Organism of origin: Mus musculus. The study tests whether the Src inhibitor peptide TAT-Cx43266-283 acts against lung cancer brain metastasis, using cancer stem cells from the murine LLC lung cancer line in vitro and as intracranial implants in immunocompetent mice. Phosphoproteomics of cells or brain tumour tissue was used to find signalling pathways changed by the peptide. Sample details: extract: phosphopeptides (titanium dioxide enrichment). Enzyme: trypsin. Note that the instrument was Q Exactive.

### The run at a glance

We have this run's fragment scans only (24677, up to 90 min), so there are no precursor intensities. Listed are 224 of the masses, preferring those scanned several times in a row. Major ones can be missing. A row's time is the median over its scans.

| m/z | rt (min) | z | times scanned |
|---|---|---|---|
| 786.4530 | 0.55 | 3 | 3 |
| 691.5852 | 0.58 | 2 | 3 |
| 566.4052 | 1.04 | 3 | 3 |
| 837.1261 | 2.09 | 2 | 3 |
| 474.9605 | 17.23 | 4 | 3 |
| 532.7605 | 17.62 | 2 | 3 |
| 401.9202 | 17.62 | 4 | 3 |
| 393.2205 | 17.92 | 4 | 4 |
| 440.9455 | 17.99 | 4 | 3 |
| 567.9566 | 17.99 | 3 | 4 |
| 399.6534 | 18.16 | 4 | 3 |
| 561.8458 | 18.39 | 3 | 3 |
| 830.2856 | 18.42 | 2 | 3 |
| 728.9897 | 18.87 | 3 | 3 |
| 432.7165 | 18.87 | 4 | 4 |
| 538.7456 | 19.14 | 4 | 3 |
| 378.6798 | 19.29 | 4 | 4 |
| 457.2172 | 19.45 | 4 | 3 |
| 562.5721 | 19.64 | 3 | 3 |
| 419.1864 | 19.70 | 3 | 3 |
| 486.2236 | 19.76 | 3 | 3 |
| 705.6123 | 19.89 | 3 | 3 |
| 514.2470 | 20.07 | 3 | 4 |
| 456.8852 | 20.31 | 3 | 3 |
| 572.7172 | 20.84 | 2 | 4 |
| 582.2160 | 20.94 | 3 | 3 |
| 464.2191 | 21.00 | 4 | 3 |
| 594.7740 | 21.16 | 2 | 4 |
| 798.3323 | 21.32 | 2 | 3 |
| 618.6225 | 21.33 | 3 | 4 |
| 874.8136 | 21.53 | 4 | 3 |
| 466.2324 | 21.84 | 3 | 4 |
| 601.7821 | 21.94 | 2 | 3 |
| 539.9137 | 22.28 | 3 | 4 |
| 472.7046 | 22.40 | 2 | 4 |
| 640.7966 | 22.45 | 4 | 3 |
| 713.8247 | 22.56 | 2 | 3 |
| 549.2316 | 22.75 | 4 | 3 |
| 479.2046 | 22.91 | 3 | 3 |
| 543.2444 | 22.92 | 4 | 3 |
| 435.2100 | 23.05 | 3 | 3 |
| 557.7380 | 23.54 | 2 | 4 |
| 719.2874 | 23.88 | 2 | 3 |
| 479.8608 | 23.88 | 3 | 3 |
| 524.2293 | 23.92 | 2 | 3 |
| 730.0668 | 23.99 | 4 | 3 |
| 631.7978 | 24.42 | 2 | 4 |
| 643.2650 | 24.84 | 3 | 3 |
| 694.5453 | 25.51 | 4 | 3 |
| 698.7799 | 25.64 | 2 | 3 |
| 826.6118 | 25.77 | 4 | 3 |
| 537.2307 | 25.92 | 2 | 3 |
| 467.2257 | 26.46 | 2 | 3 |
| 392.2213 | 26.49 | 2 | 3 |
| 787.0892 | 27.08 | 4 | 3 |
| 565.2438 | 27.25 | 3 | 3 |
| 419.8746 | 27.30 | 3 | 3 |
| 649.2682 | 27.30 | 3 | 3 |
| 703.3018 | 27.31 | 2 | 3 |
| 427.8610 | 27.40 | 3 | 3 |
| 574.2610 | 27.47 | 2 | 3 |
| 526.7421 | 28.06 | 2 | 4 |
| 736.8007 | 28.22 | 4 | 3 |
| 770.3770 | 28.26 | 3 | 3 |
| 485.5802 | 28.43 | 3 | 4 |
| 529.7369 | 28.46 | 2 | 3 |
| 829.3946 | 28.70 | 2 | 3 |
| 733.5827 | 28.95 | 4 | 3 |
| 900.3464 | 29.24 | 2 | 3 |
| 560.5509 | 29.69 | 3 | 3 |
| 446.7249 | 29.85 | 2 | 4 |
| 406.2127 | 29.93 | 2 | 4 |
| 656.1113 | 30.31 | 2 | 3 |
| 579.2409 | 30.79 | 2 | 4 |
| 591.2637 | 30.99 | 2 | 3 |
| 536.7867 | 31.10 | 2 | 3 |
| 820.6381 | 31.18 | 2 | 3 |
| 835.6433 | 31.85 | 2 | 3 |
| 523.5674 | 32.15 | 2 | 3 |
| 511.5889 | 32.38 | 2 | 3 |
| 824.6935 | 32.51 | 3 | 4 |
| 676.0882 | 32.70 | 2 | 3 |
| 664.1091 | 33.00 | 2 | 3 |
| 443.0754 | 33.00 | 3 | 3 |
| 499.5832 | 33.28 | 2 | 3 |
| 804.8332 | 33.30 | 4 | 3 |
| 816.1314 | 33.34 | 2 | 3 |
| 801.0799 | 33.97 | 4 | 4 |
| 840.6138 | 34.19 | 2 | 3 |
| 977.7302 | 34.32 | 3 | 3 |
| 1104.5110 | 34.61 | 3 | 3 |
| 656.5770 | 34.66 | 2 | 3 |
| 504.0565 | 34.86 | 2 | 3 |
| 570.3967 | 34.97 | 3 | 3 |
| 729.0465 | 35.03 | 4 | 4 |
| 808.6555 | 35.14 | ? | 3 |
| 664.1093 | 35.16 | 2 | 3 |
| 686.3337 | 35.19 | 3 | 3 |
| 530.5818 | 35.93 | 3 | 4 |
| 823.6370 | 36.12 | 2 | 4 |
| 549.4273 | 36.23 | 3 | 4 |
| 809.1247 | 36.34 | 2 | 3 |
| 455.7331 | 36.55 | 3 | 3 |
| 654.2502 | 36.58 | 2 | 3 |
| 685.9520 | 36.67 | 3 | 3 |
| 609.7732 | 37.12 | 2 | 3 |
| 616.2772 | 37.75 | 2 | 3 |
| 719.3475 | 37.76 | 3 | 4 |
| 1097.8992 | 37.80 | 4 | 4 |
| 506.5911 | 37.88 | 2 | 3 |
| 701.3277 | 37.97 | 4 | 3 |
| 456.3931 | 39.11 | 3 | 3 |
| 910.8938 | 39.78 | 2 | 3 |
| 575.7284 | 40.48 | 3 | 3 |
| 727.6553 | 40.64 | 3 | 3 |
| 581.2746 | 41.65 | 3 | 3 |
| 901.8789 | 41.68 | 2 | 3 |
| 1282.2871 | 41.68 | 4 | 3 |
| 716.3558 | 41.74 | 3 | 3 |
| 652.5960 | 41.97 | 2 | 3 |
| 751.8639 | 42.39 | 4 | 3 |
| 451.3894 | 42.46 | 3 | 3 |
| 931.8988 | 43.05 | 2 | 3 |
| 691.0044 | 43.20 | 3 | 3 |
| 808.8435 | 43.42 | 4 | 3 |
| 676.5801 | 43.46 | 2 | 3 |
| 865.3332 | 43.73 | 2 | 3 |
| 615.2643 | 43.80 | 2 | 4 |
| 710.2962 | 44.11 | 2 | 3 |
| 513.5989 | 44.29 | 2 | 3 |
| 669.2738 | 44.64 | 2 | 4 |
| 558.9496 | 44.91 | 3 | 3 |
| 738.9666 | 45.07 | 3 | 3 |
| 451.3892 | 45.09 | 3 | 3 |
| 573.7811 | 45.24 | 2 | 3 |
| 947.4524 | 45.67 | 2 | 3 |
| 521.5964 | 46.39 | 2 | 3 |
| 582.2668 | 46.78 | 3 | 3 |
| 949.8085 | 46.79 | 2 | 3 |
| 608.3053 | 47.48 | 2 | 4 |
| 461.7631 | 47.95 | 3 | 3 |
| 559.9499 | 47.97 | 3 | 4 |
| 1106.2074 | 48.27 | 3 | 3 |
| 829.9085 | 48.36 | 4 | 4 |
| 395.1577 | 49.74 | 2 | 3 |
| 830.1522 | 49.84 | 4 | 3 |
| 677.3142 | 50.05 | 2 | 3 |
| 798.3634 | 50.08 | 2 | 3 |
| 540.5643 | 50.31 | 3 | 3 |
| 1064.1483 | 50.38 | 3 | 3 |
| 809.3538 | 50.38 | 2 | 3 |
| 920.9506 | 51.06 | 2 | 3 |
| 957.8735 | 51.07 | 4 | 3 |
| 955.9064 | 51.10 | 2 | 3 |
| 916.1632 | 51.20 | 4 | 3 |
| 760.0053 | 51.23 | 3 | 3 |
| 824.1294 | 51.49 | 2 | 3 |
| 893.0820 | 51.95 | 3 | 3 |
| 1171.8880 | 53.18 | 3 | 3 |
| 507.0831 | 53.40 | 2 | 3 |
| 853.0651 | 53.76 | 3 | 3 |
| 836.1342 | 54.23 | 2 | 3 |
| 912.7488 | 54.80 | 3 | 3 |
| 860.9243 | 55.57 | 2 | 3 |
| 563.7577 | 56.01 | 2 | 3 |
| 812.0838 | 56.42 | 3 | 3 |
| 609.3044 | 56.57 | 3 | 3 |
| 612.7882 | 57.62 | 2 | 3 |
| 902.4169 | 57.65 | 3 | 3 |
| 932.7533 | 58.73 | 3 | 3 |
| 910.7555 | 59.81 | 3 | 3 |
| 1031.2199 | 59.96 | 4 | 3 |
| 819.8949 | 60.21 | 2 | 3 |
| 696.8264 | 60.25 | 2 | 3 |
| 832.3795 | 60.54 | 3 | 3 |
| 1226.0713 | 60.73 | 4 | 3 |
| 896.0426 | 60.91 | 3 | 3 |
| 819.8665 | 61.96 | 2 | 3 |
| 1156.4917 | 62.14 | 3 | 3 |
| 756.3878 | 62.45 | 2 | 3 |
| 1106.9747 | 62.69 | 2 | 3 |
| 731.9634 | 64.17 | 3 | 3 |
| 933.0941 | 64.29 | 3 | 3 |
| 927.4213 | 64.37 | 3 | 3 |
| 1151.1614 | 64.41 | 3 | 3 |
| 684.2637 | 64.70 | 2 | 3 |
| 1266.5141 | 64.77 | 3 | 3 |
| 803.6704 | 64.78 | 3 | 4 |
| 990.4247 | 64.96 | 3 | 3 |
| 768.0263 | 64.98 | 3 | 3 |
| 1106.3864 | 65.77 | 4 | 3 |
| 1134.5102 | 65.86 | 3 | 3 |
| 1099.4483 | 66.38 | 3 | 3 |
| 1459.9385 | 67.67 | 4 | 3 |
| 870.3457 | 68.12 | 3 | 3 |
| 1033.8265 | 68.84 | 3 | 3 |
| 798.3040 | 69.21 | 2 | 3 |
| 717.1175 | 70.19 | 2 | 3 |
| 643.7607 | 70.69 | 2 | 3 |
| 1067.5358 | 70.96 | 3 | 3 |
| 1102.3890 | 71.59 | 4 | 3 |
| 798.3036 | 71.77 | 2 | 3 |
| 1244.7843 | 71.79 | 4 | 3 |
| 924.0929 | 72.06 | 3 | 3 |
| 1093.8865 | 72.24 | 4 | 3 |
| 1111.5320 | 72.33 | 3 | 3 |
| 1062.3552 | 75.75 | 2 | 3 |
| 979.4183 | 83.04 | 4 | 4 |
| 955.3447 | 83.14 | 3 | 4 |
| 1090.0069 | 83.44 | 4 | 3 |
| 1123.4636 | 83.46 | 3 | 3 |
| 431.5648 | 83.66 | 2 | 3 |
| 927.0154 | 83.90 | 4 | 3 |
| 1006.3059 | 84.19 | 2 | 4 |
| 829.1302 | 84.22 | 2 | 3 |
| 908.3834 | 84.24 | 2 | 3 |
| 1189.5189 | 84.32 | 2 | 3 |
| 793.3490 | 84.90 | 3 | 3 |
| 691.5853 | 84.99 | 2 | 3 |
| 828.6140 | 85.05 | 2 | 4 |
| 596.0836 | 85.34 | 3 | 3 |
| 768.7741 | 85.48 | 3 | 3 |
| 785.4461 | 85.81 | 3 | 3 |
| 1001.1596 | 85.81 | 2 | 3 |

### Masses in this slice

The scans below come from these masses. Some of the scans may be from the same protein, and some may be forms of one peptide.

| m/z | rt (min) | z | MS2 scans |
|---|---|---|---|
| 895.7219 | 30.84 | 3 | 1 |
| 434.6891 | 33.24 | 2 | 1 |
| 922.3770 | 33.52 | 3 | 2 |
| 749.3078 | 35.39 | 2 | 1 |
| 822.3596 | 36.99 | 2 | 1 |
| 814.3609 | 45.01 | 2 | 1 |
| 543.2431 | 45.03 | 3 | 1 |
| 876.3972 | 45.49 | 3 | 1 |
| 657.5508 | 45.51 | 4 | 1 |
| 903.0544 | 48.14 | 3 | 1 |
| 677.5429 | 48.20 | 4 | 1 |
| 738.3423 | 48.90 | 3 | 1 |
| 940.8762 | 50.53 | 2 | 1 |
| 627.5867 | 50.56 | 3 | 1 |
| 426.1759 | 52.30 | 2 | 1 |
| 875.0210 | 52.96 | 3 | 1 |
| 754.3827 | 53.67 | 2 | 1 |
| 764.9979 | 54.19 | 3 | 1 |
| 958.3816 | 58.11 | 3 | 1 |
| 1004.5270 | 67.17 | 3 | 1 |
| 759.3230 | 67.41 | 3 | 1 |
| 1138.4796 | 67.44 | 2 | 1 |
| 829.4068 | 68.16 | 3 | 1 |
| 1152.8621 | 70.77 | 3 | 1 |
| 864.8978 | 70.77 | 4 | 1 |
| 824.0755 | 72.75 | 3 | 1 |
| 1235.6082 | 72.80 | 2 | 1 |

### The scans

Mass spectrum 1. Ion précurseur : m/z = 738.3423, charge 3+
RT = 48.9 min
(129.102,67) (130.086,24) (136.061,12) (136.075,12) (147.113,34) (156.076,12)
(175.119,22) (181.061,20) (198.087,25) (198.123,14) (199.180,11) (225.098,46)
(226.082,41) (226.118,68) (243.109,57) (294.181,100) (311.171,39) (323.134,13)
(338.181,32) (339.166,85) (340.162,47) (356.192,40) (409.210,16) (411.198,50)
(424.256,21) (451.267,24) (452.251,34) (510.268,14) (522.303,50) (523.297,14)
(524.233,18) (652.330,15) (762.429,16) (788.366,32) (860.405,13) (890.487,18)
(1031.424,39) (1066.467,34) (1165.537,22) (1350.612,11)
Peak annotations: 147.113 is y1, 294.181 is y2, 409.210 is y3, 524.233 is y4, 652.330 is y5, 243.109 is b2, 356.192 is b3, 129.102 is y1-18, 130.086 is y1-17, 1066.467 is y9-98, 1165.537 is y10-98, 1350.612 is y12-98, 788.366 is y14-98(2+), 225.098 is b2-18, 226.082 is b2-17, 338.181 is b3-18, 339.166 is b3-17, 451.267 is b4-18, 452.251 is b4-17, 522.303 is b5-18, 198.123 is int PQ-28, 226.118 is int PQ, 340.162 is int PQN, 411.198 is int APQN, 510.268 is int PQNAV
Candidate sequences:
  QNLLAPQNAVSS(ph)EEKDDFK: possible
  QNLLAPQNAVS(ph)SEEKDDFK: possible
Protein: Osteopontin (Spp1, P10923)

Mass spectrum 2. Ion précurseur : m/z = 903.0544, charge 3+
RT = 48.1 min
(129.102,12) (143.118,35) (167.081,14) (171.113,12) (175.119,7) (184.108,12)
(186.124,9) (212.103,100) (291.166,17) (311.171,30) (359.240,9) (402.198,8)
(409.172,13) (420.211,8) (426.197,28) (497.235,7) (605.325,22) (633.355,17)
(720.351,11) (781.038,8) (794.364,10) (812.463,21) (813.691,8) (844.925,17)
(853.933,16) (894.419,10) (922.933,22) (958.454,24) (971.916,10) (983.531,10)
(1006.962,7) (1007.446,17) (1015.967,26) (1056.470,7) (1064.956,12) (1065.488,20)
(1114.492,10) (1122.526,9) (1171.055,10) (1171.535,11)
Peak annotations: 291.166 is y3, 420.211 is y4, 605.325 is y6, 720.351 is y7, 171.113 is b2, 129.102 is y1-18, 186.124 is y2-18, 402.198 is y4-18, 971.916 is y18-98(2+), 1007.446 is y19-98(2+), 1064.956 is y20-98(2+), 1114.492 is y21-98(2+), 794.364 is b9-17, 143.118 is a2, 311.171 is int VPN, 426.197 is int PNVD, 497.235 is int PNVDA
Candidate sequences:
  AVPNVDAGSIIS(ph)DTERS(ph)DDGKESGK: unlikely
  AVPNVDAGS(ph)IIS(ph)DTERSDDGKESGK: unlikely
  AVPNVDAGS(ph)IISDTERS(ph)DDGKESGK: unlikely
  AVPNVDAGSIIS(ph)DT(ph)ERSDDGKESGK: unlikely
Protein: Neurobeachin (Nbea, Q9EPN1), if the peptide is right

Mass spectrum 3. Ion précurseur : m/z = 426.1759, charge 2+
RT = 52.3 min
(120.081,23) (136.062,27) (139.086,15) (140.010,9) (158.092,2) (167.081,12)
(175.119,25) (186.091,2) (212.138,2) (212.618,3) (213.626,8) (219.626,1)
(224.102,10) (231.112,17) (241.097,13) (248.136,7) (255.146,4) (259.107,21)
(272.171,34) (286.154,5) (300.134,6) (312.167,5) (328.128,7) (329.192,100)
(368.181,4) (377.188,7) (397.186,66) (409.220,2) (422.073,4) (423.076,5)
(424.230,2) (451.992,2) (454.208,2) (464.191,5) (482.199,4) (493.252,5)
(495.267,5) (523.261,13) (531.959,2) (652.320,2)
Peak annotations: 175.119 is y1, 272.171 is y2, 329.192 is y3, 213.626 is y4(2+), 259.107 is b2, 158.092 is y1-17, 255.146 is y2-17, 312.167 is y3-17, 409.220 is y4-17, 495.267 is y5-98, 248.136 is y5-98(2+), 241.097 is b2-18, 328.128 is b3-98, 482.199 is b5-98, 231.112 is a2, 377.188 is p-98(2+), 120.081 is imm(F)
Candidate sequences:
  (pyro)-QFS(ph)PGPR: confident
Protein: Neurobeachin (Nbea, Q9EPN1)

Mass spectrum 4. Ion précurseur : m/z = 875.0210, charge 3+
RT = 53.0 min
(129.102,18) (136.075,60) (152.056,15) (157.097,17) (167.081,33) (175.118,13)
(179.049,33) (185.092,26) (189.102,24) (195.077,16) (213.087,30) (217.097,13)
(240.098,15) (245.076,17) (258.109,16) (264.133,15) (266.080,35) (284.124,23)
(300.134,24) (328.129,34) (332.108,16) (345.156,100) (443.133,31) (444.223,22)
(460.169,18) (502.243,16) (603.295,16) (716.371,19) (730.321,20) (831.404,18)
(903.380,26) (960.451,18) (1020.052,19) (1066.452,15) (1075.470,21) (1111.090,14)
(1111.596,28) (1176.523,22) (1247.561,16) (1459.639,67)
Peak annotations: 502.243 is y4, 603.295 is y5, 716.371 is y6, 831.404 is y7, 960.451 is y8, 1075.470 is y9, 1176.523 is y10, 1247.561 is y11, 1459.639 is y13, 730.321 is y13(2+), 443.133 is b3, 129.102 is y1-18, 217.097 is b2-98, 345.156 is b3-98, 444.223 is b4-98, 903.380 is b8-98, 1066.452 is b9-98, 185.092 is int PD-28, 213.087 is int PD, 240.098 is int EQ-18, 245.076 is int DE, 258.109 is int EQ, 284.124 is int PDA, 332.108 is int SDE, 460.169 is int SDEQ, 136.075 is imm(Y)
Candidate sequences:
  S(ph)FQVSDEQYPDATDEDLTSHMK: confident
Protein: Osteopontin (Spp1, P10923)

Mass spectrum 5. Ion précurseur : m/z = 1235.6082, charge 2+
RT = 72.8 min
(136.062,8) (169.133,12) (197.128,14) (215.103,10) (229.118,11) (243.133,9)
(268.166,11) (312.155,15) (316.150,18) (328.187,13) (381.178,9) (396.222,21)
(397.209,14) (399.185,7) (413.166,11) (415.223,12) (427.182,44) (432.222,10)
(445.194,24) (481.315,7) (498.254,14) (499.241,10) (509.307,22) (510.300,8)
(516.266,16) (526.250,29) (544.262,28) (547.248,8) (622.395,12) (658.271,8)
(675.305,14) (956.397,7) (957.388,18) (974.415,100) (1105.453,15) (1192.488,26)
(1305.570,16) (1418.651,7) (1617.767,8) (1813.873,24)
Peak annotations: 432.222 is y4, 547.248 is y5, 675.305 is y6, 974.415 is y9, 1105.453 is y10, 1192.488 is y11, 1305.570 is y12, 1418.651 is y13, 1617.767 is y15, 1813.873 is y17, 445.194 is b4, 544.262 is b5, 658.271 is y6-17, 956.397 is y9-18, 957.388 is y9-17, 312.155 is b3-18, 427.182 is b4-18, 526.250 is b5-18, 516.266 is a5, 169.133 is int PV-28, 197.128 is int PV, 215.103 is int DV, 229.118 is int LD, 268.166 is int PVA, 316.150 is int SLD, 328.187 is int LDV, 396.222 is int PVAQ, 509.307 is int PVAQL, 622.395 is int PVAQLL
Candidate sequences:
  ESLDVIPVAQLLSMPSDQDNNGK: confident
Protein: Osteopontin (Spp1, P10923)

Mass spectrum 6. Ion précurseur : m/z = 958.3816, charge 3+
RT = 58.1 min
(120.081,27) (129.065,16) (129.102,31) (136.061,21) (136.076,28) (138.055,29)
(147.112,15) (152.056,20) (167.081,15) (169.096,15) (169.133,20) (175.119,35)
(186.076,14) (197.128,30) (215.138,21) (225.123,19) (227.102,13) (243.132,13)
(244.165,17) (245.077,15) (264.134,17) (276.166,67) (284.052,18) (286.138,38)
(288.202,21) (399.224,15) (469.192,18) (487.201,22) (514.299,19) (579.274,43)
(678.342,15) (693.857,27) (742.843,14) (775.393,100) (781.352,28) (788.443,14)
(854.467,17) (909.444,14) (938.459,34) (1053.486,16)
Peak annotations: 175.119 is y1, 276.166 is y2, 579.274 is y5, 678.342 is y6, 775.393 is y7, 938.459 is y8, 1053.486 is y9, 243.132 is b2, 487.201 is b4, 225.123 is b2-18, 469.192 is b4-18, 215.138 is a2, 169.133 is int PV-28, 197.128 is int PV, 227.102 is int PE, 245.077 is int ED, 136.076 is imm(Y)
Candidate sequences:
  EIEDLSQSQS(ph)PES(ph)ETDYPVSTDTR: unlikely
  EIEDLS(ph)QSQS(ph)PESETDYPVSTDTR: unlikely
  EIEDLSQS(ph)QS(ph)PESETDYPVSTDTR: unlikely
  EIEDLSQSQS(ph)PESET(ph)DYPVSTDTR: unlikely
Protein: Neurobeachin (Nbea, Q9EPN1), if the peptide is right

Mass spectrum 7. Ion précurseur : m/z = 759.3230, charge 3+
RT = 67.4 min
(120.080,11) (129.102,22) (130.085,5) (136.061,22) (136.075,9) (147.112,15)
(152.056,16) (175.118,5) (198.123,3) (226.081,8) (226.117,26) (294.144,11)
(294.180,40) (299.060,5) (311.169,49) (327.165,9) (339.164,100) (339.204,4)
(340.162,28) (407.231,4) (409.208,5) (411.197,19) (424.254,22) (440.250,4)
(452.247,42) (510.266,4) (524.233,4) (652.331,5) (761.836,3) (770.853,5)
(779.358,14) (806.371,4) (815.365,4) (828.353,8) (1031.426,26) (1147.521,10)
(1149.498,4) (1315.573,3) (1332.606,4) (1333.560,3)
Peak annotations: 147.112 is y1, 294.180 is y2, 409.208 is y3, 524.233 is y4, 652.331 is y5, 226.081 is b2, 339.164 is b3, 452.247 is b4, 129.102 is y1-18, 130.085 is y1-17, 828.353 is y14-98(2+), 311.169 is a3, 424.254 is a4, 198.123 is int PQ-28, 226.117 is int PQ, 340.162 is int PQN, 411.197 is int APQN, 510.266 is int PQNAV, 120.080 is imm(F)
Candidate sequences:
  (pyro)-QNLLAPQNAVS(ph)S(ph)EEKDDFK: confident
Protein: Osteopontin (Spp1, P10923)

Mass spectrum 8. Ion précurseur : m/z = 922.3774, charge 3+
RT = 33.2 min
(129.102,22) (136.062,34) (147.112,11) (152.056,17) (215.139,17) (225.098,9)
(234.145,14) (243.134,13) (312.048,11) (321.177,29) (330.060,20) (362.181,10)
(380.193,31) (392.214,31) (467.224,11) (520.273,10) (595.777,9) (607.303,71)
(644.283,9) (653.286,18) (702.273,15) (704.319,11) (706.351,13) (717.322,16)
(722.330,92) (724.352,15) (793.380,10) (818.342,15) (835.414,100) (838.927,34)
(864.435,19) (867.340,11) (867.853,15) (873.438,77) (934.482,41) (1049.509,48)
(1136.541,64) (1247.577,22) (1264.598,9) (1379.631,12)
Peak annotations: 147.112 is y1, 234.145 is y2, 321.177 is y3, 392.214 is y4, 520.273 is y5, 607.303 is y6, 722.330 is y7, 835.414 is y8, 934.482 is y9, 1049.509 is y10, 1136.541 is y11, 1264.598 is y12, 1379.631 is y13, 243.134 is b2, 380.193 is b3, 467.224 is b4, 129.102 is y1-18, 704.319 is y7-18, 1247.577 is y12-17, 717.322 is y14-17(2+), 362.181 is b3-18, 706.351 is b6-18, 793.380 is b7-98, 702.273 is b12-98(2+), 867.340 is b15-98(2+), 215.139 is a2, 225.098 is int HS
Candidate sequences:
  LEHSKES(ph)QES(ph)ADQSDVIDSQASSK: probable
Protein: Osteopontin (Spp1, P10923)

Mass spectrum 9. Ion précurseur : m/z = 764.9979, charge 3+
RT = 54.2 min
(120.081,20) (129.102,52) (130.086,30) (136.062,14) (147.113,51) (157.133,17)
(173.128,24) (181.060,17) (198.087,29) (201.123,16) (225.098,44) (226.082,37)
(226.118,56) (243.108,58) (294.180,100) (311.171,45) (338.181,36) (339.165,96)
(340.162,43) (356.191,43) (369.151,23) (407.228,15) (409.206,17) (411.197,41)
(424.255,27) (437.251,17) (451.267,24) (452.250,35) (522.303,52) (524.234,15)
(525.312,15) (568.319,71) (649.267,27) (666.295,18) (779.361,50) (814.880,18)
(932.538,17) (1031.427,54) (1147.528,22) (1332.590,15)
Compared with scan 7, the neutral mass is about 17.02 Da heavier. Recurring here: scan 7's y1, y2, y3 and y4. Moved by the same mass: that scan's b2 to 243.108, b3 to 356.191.
Peak annotations: 147.113 is y1, 294.180 is y2, 409.206 is y3, 524.234 is y4, 243.108 is b2, 356.191 is b3, 129.102 is y1-18, 130.086 is y1-17, 225.098 is b2-18, 226.082 is b2-17, 338.181 is b3-18, 339.165 is b3-17, 451.267 is b4-18, 452.250 is b4-17, 522.303 is b5-18, 226.118 is int PQ, 340.162 is int PQN, 411.197 is int APQN, 120.081 is imm(F)
Candidate sequences:
  QNLLAPQNAVS(ph)S(ph)EEKDDFK: probable
Protein: Osteopontin (Spp1, P10923)

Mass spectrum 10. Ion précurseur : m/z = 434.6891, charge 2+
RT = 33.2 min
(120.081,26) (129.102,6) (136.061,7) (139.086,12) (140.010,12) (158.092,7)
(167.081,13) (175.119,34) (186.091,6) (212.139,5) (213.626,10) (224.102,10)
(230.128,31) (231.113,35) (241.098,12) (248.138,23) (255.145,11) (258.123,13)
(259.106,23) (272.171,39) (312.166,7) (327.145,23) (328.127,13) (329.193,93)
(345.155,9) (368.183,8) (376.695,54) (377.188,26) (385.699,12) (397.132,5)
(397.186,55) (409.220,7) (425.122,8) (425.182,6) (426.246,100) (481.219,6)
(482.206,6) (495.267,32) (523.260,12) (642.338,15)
Relative to scan 3, the neutral mass is about 17.03 Da heavier. The peaks in common include that scan's y1, y2, y3 and y4(2+).
Peak annotations: 175.119 is y1, 272.171 is y2, 329.193 is y3, 426.246 is y4, 213.626 is y4(2+), 158.092 is y1-17, 255.145 is y2-17, 312.166 is y3-17, 409.220 is y4-17, 495.267 is y5-98, 642.338 is y6-98, 258.123 is b2-18, 259.106 is b2-17, 345.155 is b3-98, 425.122 is b3-18, 248.138 is a2, 385.699 is p-98(2+), 120.081 is imm(F)
Candidate sequences:
  QFS(ph)PGPR: confident
Protein: Neurobeachin (Nbea, Q9EPN1)

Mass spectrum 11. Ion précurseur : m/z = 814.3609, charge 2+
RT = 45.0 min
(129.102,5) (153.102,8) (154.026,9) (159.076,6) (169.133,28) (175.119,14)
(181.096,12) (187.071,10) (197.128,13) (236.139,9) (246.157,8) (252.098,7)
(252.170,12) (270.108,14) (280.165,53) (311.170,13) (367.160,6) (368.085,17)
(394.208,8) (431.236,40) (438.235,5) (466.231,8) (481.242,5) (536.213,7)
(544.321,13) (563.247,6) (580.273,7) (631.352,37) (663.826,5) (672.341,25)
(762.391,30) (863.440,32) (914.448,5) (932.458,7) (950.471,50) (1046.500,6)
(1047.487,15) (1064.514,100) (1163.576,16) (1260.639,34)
Peak annotations: 175.119 is y1, 246.157 is y2, 431.236 is y4, 544.321 is y5, 631.352 is y6, 762.391 is y7, 863.440 is y8, 950.471 is y9, 1064.514 is y10, 1163.576 is y11, 1260.639 is y12, 187.071 is b2, 368.085 is b3, 932.458 is y9-18, 1046.500 is y10-18, 1047.487 is y10-17, 672.341 is y13-98(2+), 270.108 is b3-98, 367.160 is b4-98, 466.231 is b5-98, 580.273 is b6-98, 159.076 is a2, 169.133 is int PV-28, 197.128 is int PV, 311.170 is int PVN
Candidate sequences:
  GET(ph)PVNSTMSIGQAR: confident
Protein: Guanine nucleotide-binding protein G(I)/G(S)/G(O) subunit gamma-3 (Gng3, P63216)

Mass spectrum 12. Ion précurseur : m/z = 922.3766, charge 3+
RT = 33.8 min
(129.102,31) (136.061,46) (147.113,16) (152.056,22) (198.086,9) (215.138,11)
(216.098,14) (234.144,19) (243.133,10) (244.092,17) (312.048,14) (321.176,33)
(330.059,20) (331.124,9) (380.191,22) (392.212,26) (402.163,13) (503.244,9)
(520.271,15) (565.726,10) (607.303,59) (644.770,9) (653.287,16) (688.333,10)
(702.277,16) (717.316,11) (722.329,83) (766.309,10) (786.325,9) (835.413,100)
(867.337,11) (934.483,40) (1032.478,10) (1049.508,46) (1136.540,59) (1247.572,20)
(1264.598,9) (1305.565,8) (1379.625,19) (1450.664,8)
Same precursor as scan 8. A modification may sit on another residue here, which would move the fragments between the two sites. Shared peaks include scan 8's y6, y7, y8, y9, y10, y11, y12 and y13.
Peak annotations: 147.113 is y1, 234.144 is y2, 321.176 is y3, 392.212 is y4, 520.271 is y5, 607.303 is y6, 722.329 is y7, 835.413 is y8, 934.483 is y9, 1049.508 is y10, 1136.540 is y11, 1264.598 is y12, 1379.625 is y13, 1450.664 is y14, 243.133 is b2, 380.191 is b3, 129.102 is y1-18, 503.244 is y5-17, 1032.478 is y10-17, 1247.572 is y12-17, 717.316 is y14-17(2+), 565.726 is b9-98(2+), 702.277 is b12-98(2+), 766.309 is b13-98(2+), 867.337 is b15-98(2+), 215.138 is a2, 198.086 is int QS-18, 216.098 is int QS, 244.092 is int DQ, 331.124 is int DQS, 402.163 is int SADQ
Candidate sequences:
  LEHS(ph)KES(ph)QESADQSDVIDSQASSK: probable
  LEHS(ph)KESQES(ph)ADQSDVIDSQASSK: unlikely
Protein: Osteopontin (Spp1, P10923)

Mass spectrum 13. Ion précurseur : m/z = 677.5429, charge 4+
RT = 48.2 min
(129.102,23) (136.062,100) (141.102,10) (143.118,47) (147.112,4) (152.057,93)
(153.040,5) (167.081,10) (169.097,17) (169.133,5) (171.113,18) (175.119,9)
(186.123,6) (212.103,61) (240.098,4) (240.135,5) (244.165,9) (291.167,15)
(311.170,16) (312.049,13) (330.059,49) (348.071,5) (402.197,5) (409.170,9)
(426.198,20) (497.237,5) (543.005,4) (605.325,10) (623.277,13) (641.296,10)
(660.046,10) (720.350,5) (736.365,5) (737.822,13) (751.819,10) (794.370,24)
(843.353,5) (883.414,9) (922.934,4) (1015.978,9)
Peak annotations: 147.112 is y1, 291.167 is y3, 605.325 is y6, 720.350 is y7, 171.113 is b2, 129.102 is y1-18, 186.123 is y2-18, 402.197 is y4-18, 843.353 is y15-98(2+), 794.370 is b9-17, 143.118 is a2
Candidate sequences:
  AVPNVDAGSIIS(ph)DTERS(ph)DDGKESGK: possible
  AVPNVDAGSIIS(ph)DT(ph)ERSDDGKESGK: unlikely
  AVPNVDAGSIISDT(ph)ERS(ph)DDGKESGK: unlikely
  AVPNVDAGS(ph)IIS(ph)DTERSDDGKESGK: unlikely
Protein: Neurobeachin (Nbea, Q9EPN1)

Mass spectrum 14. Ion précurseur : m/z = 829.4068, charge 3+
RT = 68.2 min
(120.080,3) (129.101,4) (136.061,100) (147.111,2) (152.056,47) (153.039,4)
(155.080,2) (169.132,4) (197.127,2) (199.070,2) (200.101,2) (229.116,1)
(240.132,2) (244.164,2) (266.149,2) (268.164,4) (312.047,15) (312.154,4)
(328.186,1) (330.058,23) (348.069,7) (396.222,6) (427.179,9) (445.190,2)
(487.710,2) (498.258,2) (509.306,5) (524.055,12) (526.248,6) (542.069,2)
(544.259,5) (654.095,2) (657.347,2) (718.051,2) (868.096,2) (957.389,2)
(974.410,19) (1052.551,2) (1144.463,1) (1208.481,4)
Against scan 5, this peptide measures about 16.00 Da heavier. Shared peaks include scan 5's b4, b5 and y9. Shifted by that mass: that scan's y11 to 1208.481.
Peak annotations: 147.111 is y1, 974.410 is y9, 487.710 is y9(2+), 1208.481 is y11, 445.190 is b4, 544.259 is b5, 657.347 is b6, 1052.551 is b10, 129.101 is y1-18, 957.389 is y9-17, 199.070 is b2-18, 312.154 is b3-18, 427.179 is b4-18, 526.248 is b5-18
Candidate sequences:
  ESLDVIPVAQLLSM(ox)PSDQDNNGK: probable
Protein: Osteopontin (Spp1, P10923)

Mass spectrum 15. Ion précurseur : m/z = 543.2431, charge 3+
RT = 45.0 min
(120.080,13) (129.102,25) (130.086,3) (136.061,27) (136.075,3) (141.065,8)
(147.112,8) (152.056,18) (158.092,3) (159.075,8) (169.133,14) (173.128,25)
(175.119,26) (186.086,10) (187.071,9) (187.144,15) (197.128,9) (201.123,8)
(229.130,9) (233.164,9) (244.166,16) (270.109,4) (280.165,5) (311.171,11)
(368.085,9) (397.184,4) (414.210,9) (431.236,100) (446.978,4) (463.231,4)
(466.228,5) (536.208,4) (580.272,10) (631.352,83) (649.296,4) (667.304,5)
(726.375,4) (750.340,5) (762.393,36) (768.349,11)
The same neutral mass as scan 11, in a different charge state and at about the same time. Recurring here: scan 11's b2, b3, y1, y4, y6 and y7.
Peak annotations: 175.119 is y1, 431.236 is y4, 631.352 is y6, 762.393 is y7, 187.071 is b2, 368.085 is b3, 158.092 is y1-17, 229.130 is y2-17, 414.210 is y4-17, 270.109 is b3-98, 466.228 is b5-98, 580.272 is b6-98, 667.304 is b7-98, 768.349 is b8-98, 159.075 is a2, 169.133 is int PV-28, 173.128 is int SI-28, 186.086 is int GQ, 197.128 is int PV, 201.123 is int SI, 311.171 is int PVN
Candidate sequences:
  GET(ph)PVNSTMSIGQAR: confident
Protein: Guanine nucleotide-binding protein G(I)/G(S)/G(O) subunit gamma-3 (Gng3, P63216)

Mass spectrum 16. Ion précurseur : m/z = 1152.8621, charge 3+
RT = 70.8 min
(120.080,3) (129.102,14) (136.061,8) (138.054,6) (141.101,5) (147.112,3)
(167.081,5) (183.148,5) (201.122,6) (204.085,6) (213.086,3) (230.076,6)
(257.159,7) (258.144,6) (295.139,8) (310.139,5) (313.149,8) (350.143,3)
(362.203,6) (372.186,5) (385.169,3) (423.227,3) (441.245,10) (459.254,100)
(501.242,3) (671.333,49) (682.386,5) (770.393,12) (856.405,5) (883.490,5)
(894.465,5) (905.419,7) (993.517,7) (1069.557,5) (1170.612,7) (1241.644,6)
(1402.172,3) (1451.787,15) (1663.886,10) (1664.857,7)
Peak annotations: 147.112 is y1, 362.203 is y3, 459.254 is y4, 671.333 is y6, 770.393 is y7, 883.490 is y8, 1069.557 is y9, 1170.612 is y10, 1241.644 is y11, 1451.787 is y13, 1663.886 is y15, 201.122 is b2, 129.102 is y1-18, 257.159 is y2-18, 258.144 is y2-17, 441.245 is y4-18, 385.169 is b4-98, 213.086 is int PD, 295.139 is int PSQ-18, 310.139 is int PDP, 313.149 is int PSQ, 350.143 is int HPD, 682.386 is int PIATWL
Candidate sequences:
  VTDS(ph)GSSEEKLYS(ph)LHPDPIATWLVPDPSQK: unlikely
  VTDSGSS(ph)EEKLYS(ph)LHPDPIATWLVPDPSQK: unlikely
  VTDSGS(ph)SEEKLYS(ph)LHPDPIATWLVPDPSQK: unlikely
  VTDS(ph)GSS(ph)EEKLYSLHPDPIATWLVPDPSQK: unlikely
Protein: Osteopontin (Spp1, P10923), if the peptide is right

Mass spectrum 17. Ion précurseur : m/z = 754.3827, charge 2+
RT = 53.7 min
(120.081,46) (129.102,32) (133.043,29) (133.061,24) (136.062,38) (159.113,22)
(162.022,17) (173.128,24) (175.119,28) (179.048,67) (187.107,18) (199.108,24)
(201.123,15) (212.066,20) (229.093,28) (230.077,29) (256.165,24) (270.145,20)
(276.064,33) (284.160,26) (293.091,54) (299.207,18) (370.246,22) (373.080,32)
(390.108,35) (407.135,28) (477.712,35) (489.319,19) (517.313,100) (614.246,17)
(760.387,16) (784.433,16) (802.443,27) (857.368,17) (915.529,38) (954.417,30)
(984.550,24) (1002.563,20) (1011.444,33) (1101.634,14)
Peak annotations: 179.048 is y1, 293.091 is y2, 407.135 is y3, 299.207 is b3, 370.246 is b4, 517.313 is b5, 802.443 is b8, 915.529 is b9, 1002.563 is b10, 1101.634 is b11, 276.064 is y2-17, 390.108 is y3-17, 784.433 is b8-18, 984.550 is b10-18, 489.319 is a5, 159.113 is int SV-28, 173.128 is int SI-28, 187.107 is int SV, 199.108 is int PT, 201.123 is int SI, 229.093 is int NN, 120.081 is imm(F), 133.043 is imm(C(cam))
Candidate sequences:
  KGIAFPTSISVNNC(cam): confident
Protein: Proliferation-associated protein 2G4 (Pa2g4, P50580)

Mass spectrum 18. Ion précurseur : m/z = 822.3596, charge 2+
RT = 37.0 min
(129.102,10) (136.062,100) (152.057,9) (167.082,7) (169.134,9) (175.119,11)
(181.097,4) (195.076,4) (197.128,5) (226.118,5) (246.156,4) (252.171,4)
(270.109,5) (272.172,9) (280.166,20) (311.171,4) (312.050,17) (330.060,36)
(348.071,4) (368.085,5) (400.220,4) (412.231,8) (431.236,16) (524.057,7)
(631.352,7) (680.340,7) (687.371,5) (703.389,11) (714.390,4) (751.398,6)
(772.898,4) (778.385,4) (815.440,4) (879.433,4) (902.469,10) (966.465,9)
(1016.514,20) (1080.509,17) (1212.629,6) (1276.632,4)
Compared with scan 15, the neutral mass is about 16.00 Da heavier. Recurring here: scan 15's b3, y1, y4 and y6. Shifted by that mass: that scan's y7 to 778.385.
Peak annotations: 175.119 is y1, 246.156 is y2, 431.236 is y4, 631.352 is y6, 778.385 is y7, 879.433 is y8, 966.465 is y9, 1080.509 is y10, 1276.632 is y12, 368.085 is b3, 714.390 is y7-64, 815.440 is y8-64, 902.469 is y9-64, 1016.514 is y10-64, 1212.629 is y12-64, 680.340 is y13-98(2+), 270.109 is b3-98, 311.171 is int PVN
Candidate sequences:
  GET(ph)PVNSTM(ox)SIGQAR: confident
Protein: Guanine nucleotide-binding protein G(I)/G(S)/G(O) subunit gamma-3 (Gng3, P63216)

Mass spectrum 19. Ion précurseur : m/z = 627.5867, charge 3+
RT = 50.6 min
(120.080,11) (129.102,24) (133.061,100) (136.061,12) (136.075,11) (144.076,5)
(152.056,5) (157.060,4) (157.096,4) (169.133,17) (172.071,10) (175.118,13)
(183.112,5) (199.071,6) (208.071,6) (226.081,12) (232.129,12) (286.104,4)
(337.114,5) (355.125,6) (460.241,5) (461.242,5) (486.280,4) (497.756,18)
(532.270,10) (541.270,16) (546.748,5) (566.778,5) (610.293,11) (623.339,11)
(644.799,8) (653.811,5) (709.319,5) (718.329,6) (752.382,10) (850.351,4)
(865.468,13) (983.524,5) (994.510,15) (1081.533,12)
Peak annotations: 133.061 is y1, 232.129 is y2, 850.351 is b6, 546.748 is b8(2+), 144.076 is b2-17(2+), 486.280 is b4-98, 623.339 is b5-98, 752.382 is b6-98, 865.468 is b7-98, 994.510 is b8-98, 497.756 is b8-98(2+), 1081.533 is b9-98, 541.270 is b9-98(2+), 120.080 is imm(F)
Candidate sequences:
  FRIS(ph)HELESSSS(ph)EVN: possible
  FRIS(ph)HELESSS(ph)SEVN: unlikely
  FRIS(ph)HELESS(ph)SSEVN: unlikely
Protein: Osteopontin (Spp1, P10923)

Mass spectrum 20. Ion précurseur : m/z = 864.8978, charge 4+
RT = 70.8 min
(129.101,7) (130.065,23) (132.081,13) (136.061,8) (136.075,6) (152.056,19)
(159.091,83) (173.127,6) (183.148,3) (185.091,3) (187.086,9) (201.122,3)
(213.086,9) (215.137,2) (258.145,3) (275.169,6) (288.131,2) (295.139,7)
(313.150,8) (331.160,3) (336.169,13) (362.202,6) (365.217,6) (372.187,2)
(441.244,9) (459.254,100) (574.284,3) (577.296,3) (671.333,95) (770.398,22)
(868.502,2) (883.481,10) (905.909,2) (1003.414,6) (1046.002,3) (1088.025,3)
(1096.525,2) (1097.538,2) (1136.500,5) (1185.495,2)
Peak annotations: 275.169 is y2, 362.202 is y3, 459.254 is y4, 574.284 is y5, 671.333 is y6, 336.169 is y6(2+), 770.398 is y7, 883.481 is y8, 201.122 is b2, 129.101 is y1-18, 258.145 is y2-17, 441.244 is y4-18, 1003.414 is b18-17(2+), 1185.495 is b21-18(2+), 173.127 is a2, 185.091 is int PS, 213.086 is int PD, 295.139 is int PSQ-18, 313.150 is int PSQ, 136.075 is imm(Y), 159.091 is imm(W)
Candidate sequences:
  VTDS(ph)GSSEEKLYSLHPDPIAT(ph)WLVPDPSQK: unlikely
  VTDSGS(ph)SEEKLYSLHPDPIAT(ph)WLVPDPSQK: unlikely
  VTDSGSS(ph)EEKLYSLHPDPIAT(ph)WLVPDPSQK: unlikely
  VTDSGSSEEKLYS(ph)LHPDPIAT(ph)WLVPDPSQK: unlikely
Protein: Osteopontin (Spp1, P10923), if the peptide is right

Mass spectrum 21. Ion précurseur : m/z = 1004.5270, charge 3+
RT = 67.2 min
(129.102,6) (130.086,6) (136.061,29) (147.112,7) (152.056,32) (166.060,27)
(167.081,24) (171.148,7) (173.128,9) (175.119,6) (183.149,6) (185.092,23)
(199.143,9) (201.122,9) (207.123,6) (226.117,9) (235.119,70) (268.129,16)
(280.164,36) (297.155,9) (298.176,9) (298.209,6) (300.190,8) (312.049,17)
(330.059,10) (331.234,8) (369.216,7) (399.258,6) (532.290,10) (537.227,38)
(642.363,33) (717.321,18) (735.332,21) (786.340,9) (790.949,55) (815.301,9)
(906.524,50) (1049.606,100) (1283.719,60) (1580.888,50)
Peak annotations: 147.112 is y1, 331.234 is y3, 1049.606 is y10, 1283.719 is y12, 642.363 is y12(2+), 1580.888 is y15, 790.949 is y15(2+), 129.102 is y1-18, 130.086 is y1-17, 201.122 is y2-17, 537.227 is b5-98, 735.332 is b7-98, 815.301 is b7-18, 167.081 is int PS-18, 171.148 is int VV-28, 185.092 is int PS, 199.143 is int VV, 207.123 is int PH-28, 235.119 is int PH, 280.164 is int IPS-18, 298.176 is int IPS, 300.190 is int TVV, 399.258 is int TVVV, 532.290 is int PSIPH
Candidate sequences:
  (pyro)-QEINS(ph)PTSTVVVIPSIPHPSLNHGLLAK: probable
Protein: Neurobeachin (Nbea, Q9EPN1)

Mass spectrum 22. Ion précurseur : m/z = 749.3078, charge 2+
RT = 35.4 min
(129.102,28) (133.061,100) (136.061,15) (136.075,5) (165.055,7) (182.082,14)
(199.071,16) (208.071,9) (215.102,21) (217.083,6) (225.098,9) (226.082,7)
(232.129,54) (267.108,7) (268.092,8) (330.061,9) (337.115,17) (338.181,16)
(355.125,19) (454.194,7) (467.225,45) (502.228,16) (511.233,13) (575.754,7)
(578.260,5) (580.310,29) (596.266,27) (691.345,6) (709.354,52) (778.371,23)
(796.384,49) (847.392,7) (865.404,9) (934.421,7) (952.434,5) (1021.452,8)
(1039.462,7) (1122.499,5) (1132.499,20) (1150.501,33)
Peak annotations: 133.061 is y1, 232.129 is y2, 338.181 is b3, 467.225 is b4, 580.310 is b5, 709.354 is b6, 796.384 is b7, 215.102 is y2-17, 691.345 is b6-18, 778.371 is b7-18, 865.404 is b8-98, 952.434 is b9-98, 1039.462 is b10-98, 199.071 is int ES-18, 217.083 is int ES, 225.098 is int SH, 267.108 is int HE
Candidate sequences:
  ISHELESS(ph)SSEVN: possible
  ISHELESSS(ph)SEVN: possible
  ISHELESSSS(ph)EVN: unlikely
  ISHELES(ph)SSSEVN: unlikely
Protein: Osteopontin (Spp1, P10923)

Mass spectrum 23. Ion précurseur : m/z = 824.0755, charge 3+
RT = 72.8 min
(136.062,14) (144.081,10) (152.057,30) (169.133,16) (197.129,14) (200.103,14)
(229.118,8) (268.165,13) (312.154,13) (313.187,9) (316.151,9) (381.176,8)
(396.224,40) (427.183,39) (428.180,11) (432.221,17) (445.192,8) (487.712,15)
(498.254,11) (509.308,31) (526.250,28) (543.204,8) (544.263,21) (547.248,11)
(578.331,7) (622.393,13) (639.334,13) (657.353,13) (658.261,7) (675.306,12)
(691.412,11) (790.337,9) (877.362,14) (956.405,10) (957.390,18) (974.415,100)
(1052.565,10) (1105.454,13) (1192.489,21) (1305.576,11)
Same neutral mass as scan 5, in a different charge state and at about the same time. Recurring here: that scan's b5, y4, y5, y6, y9, y10, y11 and y12.
Peak annotations: 432.221 is y4, 547.248 is y5, 675.306 is y6, 790.337 is y7, 877.362 is y8, 974.415 is y9, 487.712 is y9(2+), 1105.454 is y10, 1192.489 is y11, 1305.576 is y12, 445.192 is b4, 544.263 is b5, 657.353 is b6, 1052.565 is b10, 956.405 is y9-18, 957.390 is y9-17, 312.154 is b3-18, 427.183 is b4-18, 526.250 is b5-18, 639.334 is b6-18, 169.133 is int PV-28, 197.129 is int PV, 200.103 is int AQ, 229.118 is int LD, 268.165 is int PVA, 313.187 is int AQL, 316.151 is int SLD, 396.224 is int PVAQ, 428.180 is int PSDQ, 509.308 is int PVAQL, 543.204 is int PSDQD, 622.393 is int PVAQLL
Candidate sequences:
  ESLDVIPVAQLLSMPSDQDNNGK: confident
Protein: Osteopontin (Spp1, P10923)

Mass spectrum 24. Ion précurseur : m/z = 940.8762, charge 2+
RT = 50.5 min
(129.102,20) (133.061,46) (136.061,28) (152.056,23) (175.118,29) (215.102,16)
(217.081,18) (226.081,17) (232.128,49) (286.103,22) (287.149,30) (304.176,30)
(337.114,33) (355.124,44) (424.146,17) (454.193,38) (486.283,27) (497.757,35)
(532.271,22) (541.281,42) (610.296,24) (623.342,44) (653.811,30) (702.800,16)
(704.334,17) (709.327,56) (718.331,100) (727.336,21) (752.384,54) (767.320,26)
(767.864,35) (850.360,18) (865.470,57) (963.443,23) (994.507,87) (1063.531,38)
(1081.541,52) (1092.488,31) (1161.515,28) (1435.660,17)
Peak annotations: 133.061 is y1, 232.128 is y2, 304.176 is b2, 850.360 is b6, 963.443 is b7, 1092.488 is b8, 215.102 is y2-17, 287.149 is b2-17, 486.283 is b4-98, 623.342 is b5-98, 752.384 is b6-98, 865.470 is b7-98, 994.507 is b8-98, 497.757 is b8-98(2+), 1081.541 is b9-98, 1161.515 is b9-18, 217.081 is int ES
Candidate sequences:
  FRIS(ph)HELESSS(ph)SEVN: possible
  FRIS(ph)HELESSSS(ph)EVN: unlikely
  FRIS(ph)HELESS(ph)SSEVN: unlikely
Protein: Osteopontin (Spp1, P10923)

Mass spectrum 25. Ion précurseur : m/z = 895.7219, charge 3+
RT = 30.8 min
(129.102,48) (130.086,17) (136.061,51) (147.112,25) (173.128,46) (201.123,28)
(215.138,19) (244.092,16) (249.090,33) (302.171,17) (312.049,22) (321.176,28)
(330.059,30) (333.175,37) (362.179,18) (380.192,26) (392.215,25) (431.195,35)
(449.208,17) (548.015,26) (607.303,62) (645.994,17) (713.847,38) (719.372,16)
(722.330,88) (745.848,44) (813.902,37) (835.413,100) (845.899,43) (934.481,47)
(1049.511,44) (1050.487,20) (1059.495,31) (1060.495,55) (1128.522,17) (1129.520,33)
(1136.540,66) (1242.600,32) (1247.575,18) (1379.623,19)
Against scan 12, the neutral mass is about 79.96 Da lighter. Recurring here: that scan's y4, y6, y7, y8, y9, y10, y11 and y13.
Peak annotations: 147.112 is y1, 321.176 is y3, 392.215 is y4, 607.303 is y6, 722.330 is y7, 835.413 is y8, 934.481 is y9, 1049.511 is y10, 1136.540 is y11, 1379.623 is y13, 380.192 is b3, 129.102 is y1-18, 130.086 is y1-17, 1247.575 is y12-17, 362.179 is b3-18, 1050.487 is b9-98, 215.138 is a2, 244.092 is int DQ
Candidate sequences:
  LEHS(ph)KESQESADQSDVIDSQASSK: possible
  LEHSKES(ph)QESADQSDVIDSQASSK: unlikely
  LEHSKESQES(ph)ADQSDVIDSQASSK: unlikely
Protein: Osteopontin (Spp1, P10923)

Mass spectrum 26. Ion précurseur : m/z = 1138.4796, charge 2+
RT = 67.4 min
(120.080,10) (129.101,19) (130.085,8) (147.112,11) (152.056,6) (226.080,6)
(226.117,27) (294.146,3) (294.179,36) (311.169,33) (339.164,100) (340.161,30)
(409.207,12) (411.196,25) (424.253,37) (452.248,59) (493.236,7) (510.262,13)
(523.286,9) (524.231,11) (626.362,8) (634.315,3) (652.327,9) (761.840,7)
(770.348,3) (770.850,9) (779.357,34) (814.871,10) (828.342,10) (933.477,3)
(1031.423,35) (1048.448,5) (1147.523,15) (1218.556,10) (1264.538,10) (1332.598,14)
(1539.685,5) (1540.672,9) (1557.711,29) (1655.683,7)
Same neutral mass as scan 7, at another charge and at about the same time. Shared peaks include scan 7's b2, b3, b4, y1, y2, y3, y4 and y5.
Peak annotations: 147.112 is y1, 294.179 is y2, 409.207 is y3, 524.231 is y4, 652.327 is y5, 226.080 is b2, 339.164 is b3, 452.248 is b4, 523.286 is b5, 933.477 is b9, 129.101 is y1-18, 130.085 is y1-17, 634.315 is y5-18, 1655.683 is y14-98, 828.342 is y14-98(2+), 311.169 is a3, 424.253 is a4, 226.117 is int PQ, 340.161 is int PQN, 411.196 is int APQN, 510.262 is int PQNAV, 120.080 is imm(F)
Candidate sequences:
  (pyro)-QNLLAPQNAVS(ph)S(ph)EEKDDFK: confident
Protein: Osteopontin (Spp1, P10923)

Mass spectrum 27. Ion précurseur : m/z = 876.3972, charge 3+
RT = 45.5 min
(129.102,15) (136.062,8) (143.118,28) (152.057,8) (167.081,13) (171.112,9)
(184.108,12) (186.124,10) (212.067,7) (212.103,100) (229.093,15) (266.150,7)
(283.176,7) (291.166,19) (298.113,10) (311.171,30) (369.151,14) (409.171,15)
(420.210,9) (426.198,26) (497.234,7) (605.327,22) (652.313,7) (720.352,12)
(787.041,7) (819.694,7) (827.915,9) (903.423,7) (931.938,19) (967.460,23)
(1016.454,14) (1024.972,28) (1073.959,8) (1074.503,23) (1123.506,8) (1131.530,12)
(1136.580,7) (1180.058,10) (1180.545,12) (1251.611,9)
Peak annotations: 291.166 is y3, 420.210 is y4, 605.327 is y6, 720.352 is y7, 1016.454 is y19(2+), 1073.959 is y20(2+), 1123.506 is y21(2+), 819.694 is y23(3+), 171.112 is b2, 129.102 is y1-18, 186.124 is y2-18, 903.423 is y17-98(2+), 931.938 is y18-98(2+), 967.460 is y19-98(2+), 1024.972 is y20-98(2+), 1074.503 is y21-98(2+), 1131.530 is y22-98(2+), 1180.058 is y23-98(2+), 143.118 is a2, 184.108 is int PN-28, 212.103 is int PN, 311.171 is int VPN, 426.198 is int PNVD, 497.234 is int PNVDA
Candidate sequences:
  AVPNVDAGSIIS(ph)DTERSDDGKESGK: unlikely
  AVPNVDAGS(ph)IISDTERSDDGKESGK: unlikely
  AVPNVDAGSIISDTERS(ph)DDGKESGK: unlikely
  AVPNVDAGSIISDT(ph)ERSDDGKESGK: unlikely
Protein: Neurobeachin (Nbea, Q9EPN1)

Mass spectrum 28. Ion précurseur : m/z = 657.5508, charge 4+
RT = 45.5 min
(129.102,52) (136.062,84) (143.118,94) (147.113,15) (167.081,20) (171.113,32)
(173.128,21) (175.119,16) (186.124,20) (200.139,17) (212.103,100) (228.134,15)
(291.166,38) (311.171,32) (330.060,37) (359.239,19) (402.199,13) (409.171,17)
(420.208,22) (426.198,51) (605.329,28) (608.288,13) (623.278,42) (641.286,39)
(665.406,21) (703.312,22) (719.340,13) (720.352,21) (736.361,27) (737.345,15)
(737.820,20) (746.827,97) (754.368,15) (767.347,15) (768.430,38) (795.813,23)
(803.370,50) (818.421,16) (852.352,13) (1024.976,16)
Peak annotations: 147.113 is y1, 291.166 is y3, 420.208 is y4, 605.329 is y6, 720.352 is y7, 795.813 is y14(2+), 852.352 is y15(2+), 171.113 is b2, 129.102 is y1-18, 186.124 is y2-18, 402.199 is y4-18, 746.827 is y14-98(2+), 803.370 is y15-98(2+), 1024.976 is y20-98(2+), 143.118 is a2, 311.171 is int VPN, 426.198 is int PNVD
Candidate sequences:
  AVPNVDAGSIISDTERS(ph)DDGKESGK: possible
  AVPNVDAGSIISDT(ph)ERSDDGKESGK: unlikely
  AVPNVDAGSIIS(ph)DTERSDDGKESGK: unlikely
Protein: Neurobeachin (Nbea, Q9EPN1)

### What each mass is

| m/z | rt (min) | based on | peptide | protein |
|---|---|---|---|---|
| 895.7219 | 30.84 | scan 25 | LEHS(ph)KESQESADQSDVIDSQASSK (site uncertain) | Spp1 |
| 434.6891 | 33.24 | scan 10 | QFS(ph)PGPR | Nbea |
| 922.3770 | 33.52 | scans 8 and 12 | LEHSKES(ph)QES(ph)ADQSDVIDSQASSK | Spp1 |
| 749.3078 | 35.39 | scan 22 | ISHELESS(ph)SSEVN (site uncertain) | Spp1 |
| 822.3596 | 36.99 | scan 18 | GET(ph)PVNSTM(ox)SIGQAR | Gng3 |
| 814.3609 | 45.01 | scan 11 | GET(ph)PVNSTMSIGQAR | Gng3 |
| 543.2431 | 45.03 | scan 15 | GET(ph)PVNSTMSIGQAR | Gng3 |
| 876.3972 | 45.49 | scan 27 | AVPNVDAGSIIS(ph)DTERSDDGKESGK (site uncertain) | Nbea |
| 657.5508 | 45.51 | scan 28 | AVPNVDAGSIISDTERS(ph)DDGKESGK (site uncertain) | Nbea |
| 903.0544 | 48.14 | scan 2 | AVPNVDAGSIIS(ph)DTERS(ph)DDGKESGK (only a guess) | Nbea, if the peptide is right |
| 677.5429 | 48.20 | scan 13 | AVPNVDAGSIIS(ph)DTERS(ph)DDGKESGK (site uncertain) | Nbea |
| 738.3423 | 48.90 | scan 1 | QNLLAPQNAVSS(ph)EEKDDFK (site uncertain) | Spp1 |
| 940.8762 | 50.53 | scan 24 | FRIS(ph)HELESSS(ph)SEVN (site uncertain) | Spp1 |
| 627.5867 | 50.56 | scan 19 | FRIS(ph)HELESSSS(ph)EVN (site uncertain) | Spp1 |
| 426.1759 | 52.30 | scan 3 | (pyro)-QFS(ph)PGPR | Nbea |
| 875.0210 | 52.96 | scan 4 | S(ph)FQVSDEQYPDATDEDLTSHMK | Spp1 |
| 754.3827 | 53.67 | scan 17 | KGIAFPTSISVNNC(cam) | Pa2g4 |
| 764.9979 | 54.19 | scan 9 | QNLLAPQNAVS(ph)S(ph)EEKDDFK | Spp1 |
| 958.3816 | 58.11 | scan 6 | EIEDLSQSQS(ph)PES(ph)ETDYPVSTDTR (only a guess) | Nbea, if the peptide is right |
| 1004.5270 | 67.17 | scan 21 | (pyro)-QEINS(ph)PTSTVVVIPSIPHPSLNHGLLAK | Nbea |
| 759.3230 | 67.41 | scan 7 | (pyro)-QNLLAPQNAVS(ph)S(ph)EEKDDFK | Spp1 |
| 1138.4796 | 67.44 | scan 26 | (pyro)-QNLLAPQNAVS(ph)S(ph)EEKDDFK | Spp1 |
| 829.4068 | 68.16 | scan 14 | ESLDVIPVAQLLSM(ox)PSDQDNNGK | Spp1 |
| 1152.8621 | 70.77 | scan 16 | VTDS(ph)GSSEEKLYS(ph)LHPDPIATWLVPDPSQK (only a guess) | Spp1, if the peptide is right |
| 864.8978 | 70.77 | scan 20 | VTDS(ph)GSSEEKLYSLHPDPIAT(ph)WLVPDPSQK (only a guess) | Spp1, if the peptide is right |
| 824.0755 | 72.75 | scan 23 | ESLDVIPVAQLLSMPSDQDNNGK | Spp1 |
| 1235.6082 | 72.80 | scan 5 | ESLDVIPVAQLLSMPSDQDNNGK | Spp1 |

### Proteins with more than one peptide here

- Scans 1, 4, 5, 7, 8, 9, 12, 14, 19, 22, 23, 24, 25 and 26: 6 peptides of Osteopontin (Spp1, P10923). These scans cover residues 51-69, 158-179, 185-207, 225-248 and 280-294 of its 294 residues. Scans 16 and 20 may belong here too.
- Scans 3, 10, 13, 21, 27 and 28: 3 peptides of Neurobeachin (Nbea, Q9EPN1). These scans cover residues 1241-1265, 1309-1315 and 1592-1619 of its 2936 residues. Scans 2 and 6 may belong here too.